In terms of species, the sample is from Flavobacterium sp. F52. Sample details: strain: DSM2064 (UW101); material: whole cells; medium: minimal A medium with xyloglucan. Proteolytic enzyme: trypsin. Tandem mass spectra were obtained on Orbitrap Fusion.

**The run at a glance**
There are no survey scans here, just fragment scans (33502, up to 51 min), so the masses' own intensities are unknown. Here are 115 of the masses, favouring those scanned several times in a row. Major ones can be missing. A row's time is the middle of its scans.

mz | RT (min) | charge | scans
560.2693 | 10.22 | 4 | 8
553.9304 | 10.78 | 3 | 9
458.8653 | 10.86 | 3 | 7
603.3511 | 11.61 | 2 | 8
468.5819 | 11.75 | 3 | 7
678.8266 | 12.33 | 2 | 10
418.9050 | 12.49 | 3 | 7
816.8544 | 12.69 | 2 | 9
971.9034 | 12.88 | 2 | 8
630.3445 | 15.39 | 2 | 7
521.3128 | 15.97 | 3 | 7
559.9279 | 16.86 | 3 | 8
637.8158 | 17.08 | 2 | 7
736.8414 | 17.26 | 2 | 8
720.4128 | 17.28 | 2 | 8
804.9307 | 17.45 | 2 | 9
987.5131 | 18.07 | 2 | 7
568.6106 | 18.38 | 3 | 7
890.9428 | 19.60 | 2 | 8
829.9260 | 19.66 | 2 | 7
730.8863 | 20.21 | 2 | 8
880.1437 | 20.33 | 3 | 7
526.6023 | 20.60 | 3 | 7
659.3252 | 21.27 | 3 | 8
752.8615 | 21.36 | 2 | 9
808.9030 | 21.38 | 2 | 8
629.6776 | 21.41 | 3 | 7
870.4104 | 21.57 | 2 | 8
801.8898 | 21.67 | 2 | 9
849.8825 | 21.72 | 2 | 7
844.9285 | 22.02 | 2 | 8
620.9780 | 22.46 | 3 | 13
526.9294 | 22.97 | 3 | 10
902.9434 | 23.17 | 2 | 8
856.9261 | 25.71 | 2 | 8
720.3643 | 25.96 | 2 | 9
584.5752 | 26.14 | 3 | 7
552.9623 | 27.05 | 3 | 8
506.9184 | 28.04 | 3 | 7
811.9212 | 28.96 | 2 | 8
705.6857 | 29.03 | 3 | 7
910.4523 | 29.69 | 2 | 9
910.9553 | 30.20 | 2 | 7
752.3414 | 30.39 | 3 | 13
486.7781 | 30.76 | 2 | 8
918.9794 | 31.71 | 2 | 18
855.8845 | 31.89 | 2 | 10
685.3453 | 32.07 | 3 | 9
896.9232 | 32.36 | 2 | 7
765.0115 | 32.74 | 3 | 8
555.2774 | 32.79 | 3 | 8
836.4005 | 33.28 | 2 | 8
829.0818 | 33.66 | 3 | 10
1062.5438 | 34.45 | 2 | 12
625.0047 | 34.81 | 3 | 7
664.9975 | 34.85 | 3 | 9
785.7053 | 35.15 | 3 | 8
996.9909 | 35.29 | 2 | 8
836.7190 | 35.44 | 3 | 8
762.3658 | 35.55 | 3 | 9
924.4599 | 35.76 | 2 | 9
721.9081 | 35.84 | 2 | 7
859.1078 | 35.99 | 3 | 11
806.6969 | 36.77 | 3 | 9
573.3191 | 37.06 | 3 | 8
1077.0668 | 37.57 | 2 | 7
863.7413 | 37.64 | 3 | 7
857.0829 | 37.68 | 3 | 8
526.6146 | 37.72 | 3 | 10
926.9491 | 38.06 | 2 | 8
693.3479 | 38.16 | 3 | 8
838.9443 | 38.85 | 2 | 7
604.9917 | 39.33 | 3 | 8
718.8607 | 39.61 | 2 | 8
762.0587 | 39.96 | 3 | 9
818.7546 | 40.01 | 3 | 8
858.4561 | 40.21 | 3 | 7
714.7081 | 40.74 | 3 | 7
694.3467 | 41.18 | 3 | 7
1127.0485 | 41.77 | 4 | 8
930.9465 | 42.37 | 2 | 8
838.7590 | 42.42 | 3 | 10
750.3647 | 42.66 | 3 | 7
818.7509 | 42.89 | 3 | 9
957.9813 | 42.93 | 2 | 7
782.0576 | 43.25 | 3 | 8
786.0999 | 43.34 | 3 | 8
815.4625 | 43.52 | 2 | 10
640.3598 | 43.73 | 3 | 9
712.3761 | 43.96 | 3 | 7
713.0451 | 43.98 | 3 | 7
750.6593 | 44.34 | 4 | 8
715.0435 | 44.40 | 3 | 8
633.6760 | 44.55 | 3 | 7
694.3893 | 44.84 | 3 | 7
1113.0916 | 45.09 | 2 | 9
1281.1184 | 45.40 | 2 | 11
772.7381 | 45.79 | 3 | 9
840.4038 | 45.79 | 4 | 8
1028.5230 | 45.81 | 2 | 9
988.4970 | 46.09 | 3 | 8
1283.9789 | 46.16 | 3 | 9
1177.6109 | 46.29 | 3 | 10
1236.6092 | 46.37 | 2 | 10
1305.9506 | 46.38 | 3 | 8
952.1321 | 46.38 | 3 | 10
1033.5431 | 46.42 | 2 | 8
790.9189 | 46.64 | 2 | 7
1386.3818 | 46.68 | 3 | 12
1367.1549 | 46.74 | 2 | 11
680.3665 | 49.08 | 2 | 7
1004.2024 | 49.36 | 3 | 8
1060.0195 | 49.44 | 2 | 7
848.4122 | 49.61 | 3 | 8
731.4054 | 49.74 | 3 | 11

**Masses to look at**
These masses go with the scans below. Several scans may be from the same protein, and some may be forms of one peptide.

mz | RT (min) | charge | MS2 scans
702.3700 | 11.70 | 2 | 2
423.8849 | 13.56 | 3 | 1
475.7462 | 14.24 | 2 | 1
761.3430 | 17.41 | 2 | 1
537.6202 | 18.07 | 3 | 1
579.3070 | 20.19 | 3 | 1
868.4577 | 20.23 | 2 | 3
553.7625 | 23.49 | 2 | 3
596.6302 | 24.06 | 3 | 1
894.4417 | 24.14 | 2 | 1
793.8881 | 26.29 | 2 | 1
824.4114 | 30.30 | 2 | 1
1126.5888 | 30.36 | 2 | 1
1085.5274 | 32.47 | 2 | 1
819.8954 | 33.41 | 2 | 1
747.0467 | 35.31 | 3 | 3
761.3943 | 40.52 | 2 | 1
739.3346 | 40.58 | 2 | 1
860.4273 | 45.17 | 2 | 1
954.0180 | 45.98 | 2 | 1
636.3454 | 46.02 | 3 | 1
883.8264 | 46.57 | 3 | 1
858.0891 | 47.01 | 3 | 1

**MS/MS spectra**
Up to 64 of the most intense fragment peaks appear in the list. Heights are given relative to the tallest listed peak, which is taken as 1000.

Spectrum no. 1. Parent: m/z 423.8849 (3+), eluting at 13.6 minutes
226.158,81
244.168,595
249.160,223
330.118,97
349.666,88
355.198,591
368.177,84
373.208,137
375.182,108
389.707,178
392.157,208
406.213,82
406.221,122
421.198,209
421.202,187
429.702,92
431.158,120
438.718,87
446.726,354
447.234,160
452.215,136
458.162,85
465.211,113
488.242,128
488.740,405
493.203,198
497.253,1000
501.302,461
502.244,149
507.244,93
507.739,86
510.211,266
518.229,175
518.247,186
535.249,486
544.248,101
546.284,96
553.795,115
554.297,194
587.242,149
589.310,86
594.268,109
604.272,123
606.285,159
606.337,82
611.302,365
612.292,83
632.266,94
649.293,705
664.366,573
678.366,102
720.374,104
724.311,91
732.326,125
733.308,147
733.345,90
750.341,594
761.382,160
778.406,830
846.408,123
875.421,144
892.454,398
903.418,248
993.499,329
Best candidate: YITNNYKEPK
Reliability: 99%
Peak identities:
244.168 → y2
249.160 → a2
355.198 → y3-H2O
373.208 → y3
389.707 → y6^2
392.157 → NNY internal
446.726 → y7^2
488.242 → y8-H2O^2
488.740 → y8-NH3^2
493.203 → TNNY internal
497.253 → y8^2
501.302 → y4
535.249 → NYKE internal
553.795 → y9^2
606.285 → b5
664.366 → y5
761.382 → y6-NH3
778.406 → y6
875.421 → y7-NH3
892.454 → y7
993.499 → y8

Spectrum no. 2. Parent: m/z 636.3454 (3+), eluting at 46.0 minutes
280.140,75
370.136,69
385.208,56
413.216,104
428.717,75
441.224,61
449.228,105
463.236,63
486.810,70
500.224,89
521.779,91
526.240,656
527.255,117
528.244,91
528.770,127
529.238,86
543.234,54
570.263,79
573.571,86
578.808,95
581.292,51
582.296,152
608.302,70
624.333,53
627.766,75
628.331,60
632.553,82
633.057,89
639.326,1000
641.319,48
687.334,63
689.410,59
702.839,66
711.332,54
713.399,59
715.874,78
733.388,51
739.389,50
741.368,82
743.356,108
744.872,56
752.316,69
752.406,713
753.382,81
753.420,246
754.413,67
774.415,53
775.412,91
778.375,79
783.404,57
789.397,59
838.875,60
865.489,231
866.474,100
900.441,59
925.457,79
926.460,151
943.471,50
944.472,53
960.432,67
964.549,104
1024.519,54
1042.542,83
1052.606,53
Best candidate: ISGVSPSDISVLLIYMGR
Reliability: 90%
Peak identities:
526.240 → y4
628.331 → b7
639.326 → y5
743.356 → b8
752.406 → y6
865.489 → y7
925.457 → b10-H2O
943.471 → b10
944.472 → b10+i
964.549 → y8
1024.519 → b11-H2O
1042.542 → b11

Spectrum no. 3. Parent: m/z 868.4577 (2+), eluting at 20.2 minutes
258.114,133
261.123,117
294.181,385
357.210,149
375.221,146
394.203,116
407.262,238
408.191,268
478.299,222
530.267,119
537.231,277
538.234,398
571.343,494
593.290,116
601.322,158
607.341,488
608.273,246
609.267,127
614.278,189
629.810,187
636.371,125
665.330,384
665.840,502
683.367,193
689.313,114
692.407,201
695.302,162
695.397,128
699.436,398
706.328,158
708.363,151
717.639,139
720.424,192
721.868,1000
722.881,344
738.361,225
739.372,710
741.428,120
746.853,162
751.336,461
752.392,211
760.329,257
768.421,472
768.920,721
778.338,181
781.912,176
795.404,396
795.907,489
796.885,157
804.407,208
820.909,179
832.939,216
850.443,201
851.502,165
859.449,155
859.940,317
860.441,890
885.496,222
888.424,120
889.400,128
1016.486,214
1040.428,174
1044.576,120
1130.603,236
Best candidate: AEGINEHHKIEAIFK
Reliability: 99%
Peak identities:
294.181 → y2
407.262 → y3
478.299 → y4
607.341 → y5
614.278 → b6
629.810 → b11^2
665.330 → b12^2
683.367 → y11^2
720.424 → y6
721.868 → b13^2
751.336 → b7
768.421 → y13^2
768.920 → y13^2+i
795.404 → b14^2
795.907 → b14^2+i
832.939 → y14^2
859.449 → parent-H2O^2
859.940 → parent-NH3^2
1016.486 → b9

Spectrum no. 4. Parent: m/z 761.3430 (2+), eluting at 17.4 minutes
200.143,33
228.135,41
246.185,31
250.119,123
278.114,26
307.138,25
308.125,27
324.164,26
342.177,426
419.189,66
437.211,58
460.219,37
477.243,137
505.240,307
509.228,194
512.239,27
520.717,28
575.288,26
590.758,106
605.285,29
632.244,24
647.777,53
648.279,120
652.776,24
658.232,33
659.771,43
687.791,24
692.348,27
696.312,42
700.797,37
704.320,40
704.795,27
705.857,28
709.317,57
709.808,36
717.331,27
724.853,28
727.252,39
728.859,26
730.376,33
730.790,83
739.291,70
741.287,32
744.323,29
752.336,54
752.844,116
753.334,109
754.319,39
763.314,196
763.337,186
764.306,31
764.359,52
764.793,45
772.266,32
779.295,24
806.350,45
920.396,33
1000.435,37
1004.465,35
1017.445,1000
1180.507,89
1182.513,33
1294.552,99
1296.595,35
Best candidate: NINYPNDSEDNVK
Reliability: 99%
Peak identities:
228.135 → b2
246.185 → y2
250.119 → NY-CO internal
278.114 → NY internal
324.164 → b3-H2O
342.177 → b3
477.243 → a4
505.240 → b4
509.228 → y9^2
590.758 → y10^2
647.777 → y11^2
658.232 → PNDSED internal
704.320 → y12^2
752.336 → parent-H2O^2
806.350 → y7
920.396 → y8
1017.445 → y9
1180.507 → y10
1294.552 → y11

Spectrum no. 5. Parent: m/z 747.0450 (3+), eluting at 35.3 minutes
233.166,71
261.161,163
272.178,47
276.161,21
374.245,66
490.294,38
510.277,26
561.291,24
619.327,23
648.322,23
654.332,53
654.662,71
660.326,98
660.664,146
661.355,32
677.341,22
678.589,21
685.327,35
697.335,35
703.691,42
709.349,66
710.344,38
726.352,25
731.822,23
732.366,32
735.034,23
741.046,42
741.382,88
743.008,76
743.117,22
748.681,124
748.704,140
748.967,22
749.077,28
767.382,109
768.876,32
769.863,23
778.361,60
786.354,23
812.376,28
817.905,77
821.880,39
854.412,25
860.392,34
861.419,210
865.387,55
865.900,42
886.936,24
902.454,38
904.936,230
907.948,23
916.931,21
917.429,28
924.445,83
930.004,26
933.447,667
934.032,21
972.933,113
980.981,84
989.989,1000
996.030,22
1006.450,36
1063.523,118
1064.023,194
Best candidate: IFLGSSTGNMLVDREETLEK
Reliability: 90%
Peak identities:
233.166 → a2
261.161 → b2
374.245 → b3
619.327 → y5
660.326 → y18^3
660.664 → y18^3+i
709.349 → y19^3
741.046 → parent-H2O^3
741.382 → parent-H2O^3+i
767.382 → y13^2
817.905 → y14^2
861.419 → y15^2
904.936 → y16^2
917.429 → b17-NH3^2
924.445 → y17-H2O^2
933.447 → y17^2
980.981 → y18-H2O^2
989.989 → y18^2
1063.523 → y19^2
1064.023 → y19^2+i

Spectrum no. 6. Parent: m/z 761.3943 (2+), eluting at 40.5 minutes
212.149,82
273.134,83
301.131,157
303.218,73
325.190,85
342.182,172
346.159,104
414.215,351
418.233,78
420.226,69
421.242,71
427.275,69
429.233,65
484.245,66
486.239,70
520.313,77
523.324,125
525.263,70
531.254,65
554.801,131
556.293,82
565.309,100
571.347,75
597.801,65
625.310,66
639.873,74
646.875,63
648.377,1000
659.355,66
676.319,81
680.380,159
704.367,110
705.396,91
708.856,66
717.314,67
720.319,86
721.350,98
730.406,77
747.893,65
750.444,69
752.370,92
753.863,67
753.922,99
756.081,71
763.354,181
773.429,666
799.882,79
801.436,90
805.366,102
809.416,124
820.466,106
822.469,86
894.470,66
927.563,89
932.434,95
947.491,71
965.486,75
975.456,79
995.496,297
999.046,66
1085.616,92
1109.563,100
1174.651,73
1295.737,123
Best candidate: NWLIWETEFKR
Reliability: 99%
Peak identities:
273.134 → a2
301.131 → b2
303.218 → y2
414.215 → b3
554.801 → y8^2
680.380 → y5
704.367 → y10^2
809.416 → y6
995.496 → y7

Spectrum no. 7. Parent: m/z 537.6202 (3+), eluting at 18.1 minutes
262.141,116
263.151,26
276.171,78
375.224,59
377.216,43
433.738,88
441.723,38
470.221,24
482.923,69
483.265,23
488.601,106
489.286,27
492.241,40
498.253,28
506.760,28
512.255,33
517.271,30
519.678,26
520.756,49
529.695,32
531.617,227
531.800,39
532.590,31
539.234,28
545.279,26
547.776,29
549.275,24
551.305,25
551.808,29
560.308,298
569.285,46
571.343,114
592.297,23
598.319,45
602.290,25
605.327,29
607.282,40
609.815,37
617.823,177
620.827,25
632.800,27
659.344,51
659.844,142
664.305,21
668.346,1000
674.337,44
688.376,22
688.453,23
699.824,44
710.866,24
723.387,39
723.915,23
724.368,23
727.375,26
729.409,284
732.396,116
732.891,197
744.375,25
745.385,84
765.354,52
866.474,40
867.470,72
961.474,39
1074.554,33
Best candidate: FKTDGPVHGTPVIDK
Reliability: 99%
Peak identities:
262.141 → y2
276.171 → b2
375.224 → y3
377.216 → b3
433.738 → y8^2
441.723 → b8^2
483.265 → y9^2
488.601 → y14^3
492.241 → b4
512.255 → b10-NH3^2
520.756 → b10^2
531.617 → parent-H2O^3
531.800 → y10^2
549.275 → b5
551.305 → y11-H2O^2
551.808 → y11-NH3^2
560.308 → y11^2
569.285 → b11^2
571.343 → y5
609.815 → b12-H2O^2
617.823 → y12^2
659.344 → y13-H2O^2
659.844 → y13-NH3^2
668.346 → y13^2
723.387 → y14-H2O^2
724.368 → b14-NH3^2
727.375 → b7-H2O
729.409 → y7
732.396 → y14^2
732.891 → b14^2
745.385 → b7
866.474 → y8

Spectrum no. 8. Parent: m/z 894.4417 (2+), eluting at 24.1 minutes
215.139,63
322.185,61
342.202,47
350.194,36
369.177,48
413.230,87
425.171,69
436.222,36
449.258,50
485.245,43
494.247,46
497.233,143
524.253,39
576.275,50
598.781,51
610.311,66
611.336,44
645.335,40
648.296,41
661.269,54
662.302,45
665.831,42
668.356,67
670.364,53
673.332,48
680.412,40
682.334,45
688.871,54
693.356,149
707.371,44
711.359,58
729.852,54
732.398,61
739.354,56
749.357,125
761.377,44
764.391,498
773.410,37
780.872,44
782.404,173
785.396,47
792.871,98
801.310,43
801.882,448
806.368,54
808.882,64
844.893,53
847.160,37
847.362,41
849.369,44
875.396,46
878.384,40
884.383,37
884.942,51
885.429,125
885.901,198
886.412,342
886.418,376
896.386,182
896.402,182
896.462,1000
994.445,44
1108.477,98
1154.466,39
Best candidate: GKPVNAINFDAHSDFR
Reliability: 35%
Other contenders: GKPINAVNFDAHSDFR (confidence 25%)
The fragments do not clearly separate these candidates.
Peak identities for the first candidate:
322.185 → y2
524.253 → y4
680.412 → b7
792.871 → y14-H2O^2
801.882 → y14^2
847.362 → y7
885.429 → parent-H2O^2
994.445 → y8
1108.477 → y9

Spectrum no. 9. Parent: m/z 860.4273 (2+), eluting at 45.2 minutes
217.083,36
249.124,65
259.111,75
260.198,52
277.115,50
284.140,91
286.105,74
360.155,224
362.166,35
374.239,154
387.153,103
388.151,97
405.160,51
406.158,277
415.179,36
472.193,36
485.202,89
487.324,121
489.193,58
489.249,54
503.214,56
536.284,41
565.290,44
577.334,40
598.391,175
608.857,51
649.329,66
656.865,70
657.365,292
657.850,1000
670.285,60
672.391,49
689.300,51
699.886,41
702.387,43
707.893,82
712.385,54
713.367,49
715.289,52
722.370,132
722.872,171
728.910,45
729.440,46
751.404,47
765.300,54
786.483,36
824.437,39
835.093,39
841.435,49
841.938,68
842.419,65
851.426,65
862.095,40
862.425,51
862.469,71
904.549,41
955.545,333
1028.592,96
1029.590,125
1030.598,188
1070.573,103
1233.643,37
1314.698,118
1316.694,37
Best candidate: EFEPFDPEELINKL
Reliability: 99%
Peak identities:
249.124 → a2
259.111 → b2-H2O
260.198 → y2
277.115 → b2
360.155 → PFD internal
374.239 → y3
388.151 → b3-H2O
406.158 → b3
485.202 → b4-H2O
487.324 → y4
503.214 → b4
649.329 → y11-NH3^2
657.850 → y11^2
713.367 → y12-H2O^2
715.289 → PFDPEE internal
722.370 → y12^2
722.872 → y12^2+i
729.440 → y6
765.300 → b6
851.426 → parent-H2O^2
955.545 → y8
1070.573 → y9
1314.698 → y11

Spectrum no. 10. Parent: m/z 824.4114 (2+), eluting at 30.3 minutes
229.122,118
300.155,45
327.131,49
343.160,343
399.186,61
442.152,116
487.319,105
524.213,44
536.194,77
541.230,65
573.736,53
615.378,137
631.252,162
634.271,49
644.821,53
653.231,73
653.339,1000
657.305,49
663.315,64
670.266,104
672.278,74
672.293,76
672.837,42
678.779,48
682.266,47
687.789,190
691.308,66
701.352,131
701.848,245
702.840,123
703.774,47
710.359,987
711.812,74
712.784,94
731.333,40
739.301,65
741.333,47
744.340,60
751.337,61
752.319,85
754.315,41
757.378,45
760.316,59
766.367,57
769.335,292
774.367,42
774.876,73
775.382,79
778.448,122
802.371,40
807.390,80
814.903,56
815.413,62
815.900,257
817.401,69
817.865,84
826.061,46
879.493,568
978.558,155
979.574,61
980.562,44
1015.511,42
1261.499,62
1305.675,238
Best candidate: VENPDDVTYQNIIK
Reliability: 99%
Peak identities:
229.122 → b2
327.131 → NPD internal
343.160 → b3
487.319 → y4
615.378 → y5
644.821 → y11-NH3^2
653.231 → b6-NH3
653.339 → y11^2
670.266 → b6
701.352 → y12-H2O^2
701.848 → y12-NH3^2
710.359 → y12^2
751.337 → b7-H2O
752.319 → b7-NH3
766.367 → y13-NH3^2
769.335 → b7
774.876 → y13^2
775.382 → y13^2+i
778.448 → y6
815.413 → parent-H2O^2
815.900 → parent-NH3^2
879.493 → y7
978.558 → y8
1305.675 → y11

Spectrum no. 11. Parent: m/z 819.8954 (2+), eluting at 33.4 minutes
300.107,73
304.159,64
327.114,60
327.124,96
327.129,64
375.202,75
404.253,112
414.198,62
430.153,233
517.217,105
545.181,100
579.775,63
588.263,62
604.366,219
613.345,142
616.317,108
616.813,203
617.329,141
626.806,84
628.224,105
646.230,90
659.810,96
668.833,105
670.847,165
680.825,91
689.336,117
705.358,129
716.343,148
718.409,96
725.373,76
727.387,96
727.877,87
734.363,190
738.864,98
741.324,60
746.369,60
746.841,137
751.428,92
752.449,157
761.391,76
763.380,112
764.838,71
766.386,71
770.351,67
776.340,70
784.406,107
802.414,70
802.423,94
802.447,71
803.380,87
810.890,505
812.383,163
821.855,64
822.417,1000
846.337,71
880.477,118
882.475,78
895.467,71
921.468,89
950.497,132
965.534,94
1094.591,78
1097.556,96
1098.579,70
Best candidate: FMEHETAMLTSLTK
Reliability: 90%
Peak identities:
616.317 → y11^2
746.369 → y13^2
746.841 → b13^2
810.890 → parent-H2O^2
846.337 → b7
965.534 → y9
1094.591 → y10

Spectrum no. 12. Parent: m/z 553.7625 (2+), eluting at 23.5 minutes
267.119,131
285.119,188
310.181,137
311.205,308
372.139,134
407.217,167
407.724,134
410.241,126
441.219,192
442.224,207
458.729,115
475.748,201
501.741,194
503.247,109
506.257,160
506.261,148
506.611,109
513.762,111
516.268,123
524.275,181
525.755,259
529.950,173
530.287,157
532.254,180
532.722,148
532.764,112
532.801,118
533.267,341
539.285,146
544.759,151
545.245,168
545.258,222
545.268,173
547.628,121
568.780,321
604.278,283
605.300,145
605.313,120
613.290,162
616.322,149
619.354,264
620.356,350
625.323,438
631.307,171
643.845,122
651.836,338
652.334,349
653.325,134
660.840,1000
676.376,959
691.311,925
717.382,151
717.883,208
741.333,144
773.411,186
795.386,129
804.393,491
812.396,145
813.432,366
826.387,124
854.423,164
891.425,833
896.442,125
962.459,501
Best candidate: SGASISYMYK
Reliability: 99%
Peak identities:
285.119 → b4-H2O
310.181 → y2
441.219 → y3
501.741 → y9-NH3^2
503.247 → b6
544.759 → parent-H2O^2
545.245 → parent-NH3^2
604.278 → y4
691.311 → y5
804.393 → y6
891.425 → y7
962.459 → y8

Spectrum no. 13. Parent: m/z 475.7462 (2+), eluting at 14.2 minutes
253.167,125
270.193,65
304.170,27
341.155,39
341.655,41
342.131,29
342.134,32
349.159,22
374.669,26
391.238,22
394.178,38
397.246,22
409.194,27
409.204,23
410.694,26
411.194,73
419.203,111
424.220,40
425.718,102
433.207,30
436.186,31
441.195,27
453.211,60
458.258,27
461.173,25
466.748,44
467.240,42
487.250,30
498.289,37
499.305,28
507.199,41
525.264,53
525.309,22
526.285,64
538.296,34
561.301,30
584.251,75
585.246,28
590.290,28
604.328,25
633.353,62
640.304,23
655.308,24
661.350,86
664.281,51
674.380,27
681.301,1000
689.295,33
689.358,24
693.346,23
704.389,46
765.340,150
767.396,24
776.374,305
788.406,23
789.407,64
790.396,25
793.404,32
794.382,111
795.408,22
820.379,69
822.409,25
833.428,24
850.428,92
Best candidate: LRPMYDR
Reliability: 99%
Peak identities:
253.167 → b2-NH3
270.193 → b2
341.155 → y5^2
410.694 → y6-NH3^2
419.203 → y6^2
436.186 → y3-NH3
453.211 → y3
466.748 → parent-H2O^2
467.240 → parent-NH3^2
498.289 → b4
584.251 → y4
633.353 → a5
661.350 → b5
664.281 → y5-NH3
681.301 → y5
776.374 → b6
820.379 → y6-NH3

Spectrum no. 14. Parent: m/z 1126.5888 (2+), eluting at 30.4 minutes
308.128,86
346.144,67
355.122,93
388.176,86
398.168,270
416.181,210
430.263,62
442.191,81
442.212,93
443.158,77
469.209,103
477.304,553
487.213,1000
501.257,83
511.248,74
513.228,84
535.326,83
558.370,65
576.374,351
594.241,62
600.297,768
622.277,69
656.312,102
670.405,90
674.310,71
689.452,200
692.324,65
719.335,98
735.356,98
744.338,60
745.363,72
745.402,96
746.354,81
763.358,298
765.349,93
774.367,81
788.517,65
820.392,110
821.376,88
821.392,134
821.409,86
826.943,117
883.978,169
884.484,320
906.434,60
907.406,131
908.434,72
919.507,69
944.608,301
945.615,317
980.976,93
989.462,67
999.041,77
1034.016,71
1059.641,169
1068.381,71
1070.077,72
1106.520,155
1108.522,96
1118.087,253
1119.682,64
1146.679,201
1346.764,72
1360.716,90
Best candidate: DAASAAIYGSQASN(deam)GVVLVTTKK
Reliability: 99%
Peak identities:
398.168 → b5-H2O
416.181 → b5
430.263 → VTTK internal
469.209 → b6-H2O
477.304 → y4
487.213 → b6
558.370 → y5-H2O
576.374 → y5
600.297 → b7
689.452 → y6
745.363 → b8-H2O
745.402 → y15^2
763.358 → b8
788.517 → y7
820.392 → b9
826.943 → y16^2
907.406 → b10
944.608 → y9
945.615 → y9+i
1059.641 → y10
1106.520 → b12
1118.087 → parent-NH3^2
1146.679 → y11

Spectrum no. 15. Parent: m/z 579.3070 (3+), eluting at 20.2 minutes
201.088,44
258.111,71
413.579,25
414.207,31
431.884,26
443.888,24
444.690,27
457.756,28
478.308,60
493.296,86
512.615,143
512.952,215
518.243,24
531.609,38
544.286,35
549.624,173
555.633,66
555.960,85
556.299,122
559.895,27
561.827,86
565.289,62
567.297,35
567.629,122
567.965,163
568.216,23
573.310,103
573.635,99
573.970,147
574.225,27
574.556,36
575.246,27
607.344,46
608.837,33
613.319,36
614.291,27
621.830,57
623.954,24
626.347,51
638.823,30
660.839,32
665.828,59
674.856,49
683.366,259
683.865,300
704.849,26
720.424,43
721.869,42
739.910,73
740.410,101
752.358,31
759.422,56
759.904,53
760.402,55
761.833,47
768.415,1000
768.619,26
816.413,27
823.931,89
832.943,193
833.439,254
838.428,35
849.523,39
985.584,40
The same neutral mass as scan 3, in a different charge state and at about the same time. Recurring here: scan 3's b13^2, y4, y5, y6, y11^2, y13^2 and y14^2.
Best candidate: AEGINEHHKIEAIFK
Reliability: 99%
Peak identities:
201.088 → b2
258.111 → b3
478.308 → y4
493.296 → y8^2
512.615 → y13^3
512.952 → y13^3+i
555.633 → y14^3
561.827 → y9^2
565.289 → b10^2
573.310 → parent-H2O^3
573.635 → parent-NH3^3
573.970 → parent-NH3^3+i
607.344 → y5
626.347 → y10^2
674.856 → y11-NH3^2
683.366 → y11^2
683.865 → y11^2+i
720.424 → y6
721.869 → b13^2
739.910 → y12^2
740.410 → y12^2+i
759.422 → y13-H2O^2
759.904 → y13-NH3^2
760.402 → y13-NH3^2+i
768.415 → y13^2
823.931 → y14-H2O^2
832.943 → y14^2
833.439 → y14^2+i
985.584 → y8

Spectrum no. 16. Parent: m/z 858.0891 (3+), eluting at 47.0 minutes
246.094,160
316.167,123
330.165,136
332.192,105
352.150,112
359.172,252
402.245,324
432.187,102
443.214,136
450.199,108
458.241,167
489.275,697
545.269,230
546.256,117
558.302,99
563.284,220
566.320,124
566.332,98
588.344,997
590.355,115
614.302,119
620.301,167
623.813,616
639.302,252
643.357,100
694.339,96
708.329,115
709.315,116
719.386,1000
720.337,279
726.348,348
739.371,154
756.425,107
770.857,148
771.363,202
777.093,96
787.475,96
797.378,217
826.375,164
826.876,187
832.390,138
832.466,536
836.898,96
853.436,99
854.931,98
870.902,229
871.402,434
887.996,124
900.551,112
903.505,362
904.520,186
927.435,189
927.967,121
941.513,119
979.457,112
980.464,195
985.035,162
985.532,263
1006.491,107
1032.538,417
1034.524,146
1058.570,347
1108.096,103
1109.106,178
Best candidate: TNFSLYADGELDITEALMVSGAVR
Reliability: 90%
Peak identities:
316.167 → ALM internal
330.165 → DIT internal
402.245 → y4
432.187 → b4-H2O
450.199 → b4
489.275 → y5
545.269 → b5-H2O
546.256 → b5-NH3
558.302 → y11-H2O^2
563.284 → b5
588.344 → y6
708.329 → b6-H2O
709.315 → b6-NH3
719.386 → y7
726.348 → b6
797.378 → b7
832.466 → y8
903.505 → y9
1032.538 → y10

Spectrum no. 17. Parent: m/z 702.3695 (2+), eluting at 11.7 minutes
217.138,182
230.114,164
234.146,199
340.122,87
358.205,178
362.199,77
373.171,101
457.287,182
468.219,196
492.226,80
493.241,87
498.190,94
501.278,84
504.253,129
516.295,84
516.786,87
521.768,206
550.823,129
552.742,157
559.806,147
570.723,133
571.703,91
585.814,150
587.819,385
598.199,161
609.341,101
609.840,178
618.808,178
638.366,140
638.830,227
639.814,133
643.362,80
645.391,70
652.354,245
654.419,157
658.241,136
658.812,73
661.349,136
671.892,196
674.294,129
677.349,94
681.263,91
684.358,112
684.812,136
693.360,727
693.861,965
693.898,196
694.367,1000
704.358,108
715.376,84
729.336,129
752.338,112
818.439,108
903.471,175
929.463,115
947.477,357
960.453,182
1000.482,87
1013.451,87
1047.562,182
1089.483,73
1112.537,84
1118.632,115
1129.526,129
Best candidate: TQKVENITQQSK
Reliability: 60%
Other contenders: EGVSKEEAEGLKK (confidence 15%)
The fragments do not clearly separate these candidates.
Peak identities for the first candidate:
230.114 → b2
234.146 → y2
358.205 → b3
362.199 → y3
585.814 → b10^2
587.819 → y10^2
693.360 → parent-H2O^2
693.861 → parent-NH3^2
694.367 → parent-NH3^2+i
818.439 → y7
929.463 → y8-H2O
947.477 → y8

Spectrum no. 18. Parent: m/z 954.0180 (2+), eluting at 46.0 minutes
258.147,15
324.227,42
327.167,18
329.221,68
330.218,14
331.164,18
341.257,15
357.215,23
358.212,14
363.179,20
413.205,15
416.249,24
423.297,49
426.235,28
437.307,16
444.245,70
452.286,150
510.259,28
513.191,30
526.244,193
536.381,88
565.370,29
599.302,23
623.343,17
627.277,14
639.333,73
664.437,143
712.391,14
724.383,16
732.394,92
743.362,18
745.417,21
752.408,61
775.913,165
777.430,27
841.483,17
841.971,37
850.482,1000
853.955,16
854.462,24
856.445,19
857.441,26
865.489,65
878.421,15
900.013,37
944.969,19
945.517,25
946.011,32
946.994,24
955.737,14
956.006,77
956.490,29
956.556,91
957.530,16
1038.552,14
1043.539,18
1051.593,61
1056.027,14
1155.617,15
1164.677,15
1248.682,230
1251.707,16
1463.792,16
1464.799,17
Same neutral mass as scan 2, at another charge and at about the same time. Recurring here: scan 2's b8, y4, y5, y6 and y7.
Best candidate: ISGVSPSDISVLLIYMGR
Reliability: 99%
Peak identities:
258.147 → b3
357.215 → b4
363.179 → y3
413.205 → PSDI internal
416.249 → a5
426.235 → b5-H2O
444.245 → b5
526.244 → y4
599.302 → PSDISV internal
639.333 → y5
732.394 → y13^2
743.362 → b8
752.408 → y6
775.913 → y14^2
853.955 → y16^2
854.462 → y16^2+i
856.445 → b9
865.489 → y7
945.517 → parent-NH3^2
946.011 → parent-NH3^2+i
1051.593 → y9
1155.617 → b12
1164.677 → y10
1463.792 → y13
1464.799 → y13+i

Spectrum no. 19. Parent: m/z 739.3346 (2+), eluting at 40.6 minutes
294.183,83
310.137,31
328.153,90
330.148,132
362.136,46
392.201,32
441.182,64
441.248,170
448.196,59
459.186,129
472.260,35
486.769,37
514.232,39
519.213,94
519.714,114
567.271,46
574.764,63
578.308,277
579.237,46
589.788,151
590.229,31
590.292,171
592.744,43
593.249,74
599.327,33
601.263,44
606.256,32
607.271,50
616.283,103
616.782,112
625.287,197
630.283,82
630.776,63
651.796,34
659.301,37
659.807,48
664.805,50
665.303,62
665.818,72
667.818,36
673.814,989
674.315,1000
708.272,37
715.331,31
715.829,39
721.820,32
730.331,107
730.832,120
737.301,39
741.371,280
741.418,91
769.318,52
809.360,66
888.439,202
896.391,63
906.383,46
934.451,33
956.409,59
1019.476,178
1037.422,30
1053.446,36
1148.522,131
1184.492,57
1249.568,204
Best candidate: MPTEMFYHFFK
Reliability: 99%
Peak identities:
294.183 → y2
330.148 → b3
362.136 → TEM internal
441.182 → b4-H2O
441.248 → y3
448.196 → FYH internal
459.186 → b4
519.213 → b8^2
519.714 → b8^2+i
574.764 → y8^2
578.308 → y4
579.237 → MFYH internal
590.229 → b5
592.744 → b9^2
606.256 → PTEMF internal
616.283 → y9-H2O^2
616.782 → y9-H2O^2+i
625.287 → y9^2
664.805 → y10-H2O^2
665.303 → y10-NH3^2
673.814 → y10^2
674.315 → y10^2+i
730.331 → parent-H2O^2
730.832 → parent-H2O^2+i
737.301 → b6
741.371 → y5
769.318 → PTEMFY internal
888.439 → y6
1019.476 → y7
1037.422 → b8
1148.522 → y8
1184.492 → b9
1249.568 → y9

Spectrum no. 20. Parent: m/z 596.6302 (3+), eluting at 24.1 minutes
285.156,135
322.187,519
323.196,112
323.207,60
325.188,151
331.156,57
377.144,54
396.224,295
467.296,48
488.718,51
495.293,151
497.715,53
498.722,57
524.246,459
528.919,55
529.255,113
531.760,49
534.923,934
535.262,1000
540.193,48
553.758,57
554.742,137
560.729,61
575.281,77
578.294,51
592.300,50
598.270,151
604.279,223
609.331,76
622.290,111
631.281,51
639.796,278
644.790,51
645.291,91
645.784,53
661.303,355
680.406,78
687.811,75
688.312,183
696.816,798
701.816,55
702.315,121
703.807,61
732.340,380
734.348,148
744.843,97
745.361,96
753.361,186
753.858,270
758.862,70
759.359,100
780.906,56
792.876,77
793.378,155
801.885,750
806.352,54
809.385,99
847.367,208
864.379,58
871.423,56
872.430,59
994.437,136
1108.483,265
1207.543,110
Best candidate: GKPINAVNFDAHSDFR
Reliability: 99%
Peak identities:
285.156 → NAV internal
322.187 → y2
325.188 → PIN internal
331.156 → y5^2
377.144 → NFD internal
396.224 → PINA internal
488.718 → y8-H2O^2
495.293 → PINAV internal
524.246 → y4
534.923 → y14^3
535.262 → y14^3+i
554.742 → y9^2
604.279 → y10^2
609.331 → PINAVN internal
631.281 → y11-NH3^2
639.796 → y11^2
661.303 → y5
680.406 → b7
687.811 → y12-H2O^2
696.816 → y12^2
732.340 → y6
744.843 → y13-NH3^2
753.361 → y13^2
753.858 → y13^2+i
792.876 → y14-H2O^2
793.378 → y14-NH3^2
801.885 → y14^2
847.367 → y7
994.437 → y8
1108.483 → y9
1207.543 → y10

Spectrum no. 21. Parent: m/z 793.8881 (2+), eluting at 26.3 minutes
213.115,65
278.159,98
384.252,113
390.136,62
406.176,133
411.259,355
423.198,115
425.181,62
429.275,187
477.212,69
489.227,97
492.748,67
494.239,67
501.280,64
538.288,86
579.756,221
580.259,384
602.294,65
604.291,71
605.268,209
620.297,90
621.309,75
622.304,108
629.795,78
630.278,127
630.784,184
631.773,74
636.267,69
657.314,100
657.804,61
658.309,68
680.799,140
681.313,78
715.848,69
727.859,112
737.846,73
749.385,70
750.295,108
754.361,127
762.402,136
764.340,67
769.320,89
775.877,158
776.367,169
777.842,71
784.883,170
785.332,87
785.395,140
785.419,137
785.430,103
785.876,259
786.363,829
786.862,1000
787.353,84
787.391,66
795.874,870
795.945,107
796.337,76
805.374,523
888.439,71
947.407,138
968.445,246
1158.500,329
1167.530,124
Best candidate: LLTTPNPDVNEDMK
Reliability: 90%
Peak identities:
411.259 → b4-H2O
429.275 → b4
579.756 → y10^2
630.278 → y11^2
630.784 → y11^2+i
636.267 → y5
680.799 → y12^2
784.883 → parent-H2O^2
947.407 → y8
1158.500 → y10

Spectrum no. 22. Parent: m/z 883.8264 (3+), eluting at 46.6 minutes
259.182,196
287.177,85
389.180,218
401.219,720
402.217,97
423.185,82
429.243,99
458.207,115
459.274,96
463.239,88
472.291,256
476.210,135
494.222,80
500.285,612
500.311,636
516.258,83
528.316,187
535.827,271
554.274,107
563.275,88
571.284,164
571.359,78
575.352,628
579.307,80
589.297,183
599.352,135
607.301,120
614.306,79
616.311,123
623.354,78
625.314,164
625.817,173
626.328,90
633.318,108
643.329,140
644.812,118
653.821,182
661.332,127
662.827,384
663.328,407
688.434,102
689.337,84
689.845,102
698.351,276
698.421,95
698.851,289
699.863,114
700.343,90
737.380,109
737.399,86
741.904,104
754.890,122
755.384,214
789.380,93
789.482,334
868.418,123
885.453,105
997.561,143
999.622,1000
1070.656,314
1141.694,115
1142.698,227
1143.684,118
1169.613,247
Best candidate: AFSTSIFNAGATVGALAAPITIPFIAK
Reliability: 90%
Peak identities:
389.180 → b4-H2O
423.185 → FSTS internal
476.210 → b5-H2O
494.222 → b5
500.311 → y9^2
535.827 → y10^2
571.359 → y11^2
575.352 → y5
579.307 → a6
589.297 → b6-H2O
607.301 → b6
688.434 → y6
789.482 → y7
868.418 → b8
999.622 → y9
1070.656 → y10
1141.694 → y11

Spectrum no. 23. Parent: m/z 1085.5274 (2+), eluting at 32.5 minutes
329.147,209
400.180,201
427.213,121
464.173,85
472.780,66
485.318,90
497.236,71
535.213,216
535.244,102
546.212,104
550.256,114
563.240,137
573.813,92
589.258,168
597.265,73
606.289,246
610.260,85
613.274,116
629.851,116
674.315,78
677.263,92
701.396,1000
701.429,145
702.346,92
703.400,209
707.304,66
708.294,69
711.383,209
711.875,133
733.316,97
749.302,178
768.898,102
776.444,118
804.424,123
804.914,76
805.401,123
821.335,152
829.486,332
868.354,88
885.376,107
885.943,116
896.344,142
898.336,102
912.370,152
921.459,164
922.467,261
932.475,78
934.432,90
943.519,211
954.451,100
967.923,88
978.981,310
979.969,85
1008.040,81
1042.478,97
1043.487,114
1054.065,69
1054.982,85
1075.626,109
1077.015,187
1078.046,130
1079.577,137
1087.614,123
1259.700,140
Best candidate: VNDAYADYLAMNKPSQLTR
Reliability: 99%
Peak identities:
329.147 → b3
400.180 → b4
464.173 → NDAY internal
546.212 → b5-NH3
563.240 → b5
629.851 → y11^2
701.396 → y6
711.383 → y12^2
749.302 → b7
768.898 → y13^2
804.424 → y14^2
829.486 → y7
885.943 → y15^2
912.370 → b8
921.459 → y16^2
943.519 → y8
978.981 → y17^2
1077.015 → parent-NH3^2

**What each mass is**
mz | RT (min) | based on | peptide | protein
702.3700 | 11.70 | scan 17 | TQKVENITQQSK (uncertain) | -
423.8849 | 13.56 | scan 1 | YITNNYKEPK | -
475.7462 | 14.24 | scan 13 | LRPMYDR | -
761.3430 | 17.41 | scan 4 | NINYPNDSEDNVK | -
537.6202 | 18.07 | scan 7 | FKTDGPVHGTPVIDK | -
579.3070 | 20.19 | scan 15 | AEGINEHHKIEAIFK | hisB
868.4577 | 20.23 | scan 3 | AEGINEHHKIEAIFK | hisB
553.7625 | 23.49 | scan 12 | SGASISYMYK | -
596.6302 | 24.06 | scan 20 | GKPINAVNFDAHSDFR | -
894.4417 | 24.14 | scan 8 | GKPVNAINFDAHSDFR (only a guess) | -
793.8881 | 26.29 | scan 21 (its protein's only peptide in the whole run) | LLTTPNPDVNEDMK | bioB (rests on one peptide)
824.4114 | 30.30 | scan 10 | VENPDDVTYQNIIK | -
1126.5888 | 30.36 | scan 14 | DAASAAIYGSQASN(deam)GVVLVTTKK | -
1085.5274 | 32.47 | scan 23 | VNDAYADYLAMNKPSQLTR | -
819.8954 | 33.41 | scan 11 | FMEHETAMLTSLTK | -
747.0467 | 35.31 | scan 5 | IFLGSSTGNMLVDREETLEK | -
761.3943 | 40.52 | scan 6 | NWLIWETEFKR | a variant or close relative of hisB
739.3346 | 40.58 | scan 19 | MPTEMFYHFFK | hisB
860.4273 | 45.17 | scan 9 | EFEPFDPEELINKL | -
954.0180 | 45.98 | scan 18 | ISGVSPSDISVLLIYMGR | mnmG
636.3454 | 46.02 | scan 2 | ISGVSPSDISVLLIYMGR | mnmG
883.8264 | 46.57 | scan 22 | AFSTSIFNAGATVGALAAPITIPFIAK | -
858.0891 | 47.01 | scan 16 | TNFSLYADGELDITEALMVSGAVR | -

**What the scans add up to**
- Scans 3, 6, 15 and 19: 3 peptides of Histidine biosynthesis bifunctional protein HisB (hisB, A0AAC9D575, Flavobacterium anhuiense) or of its close relatives.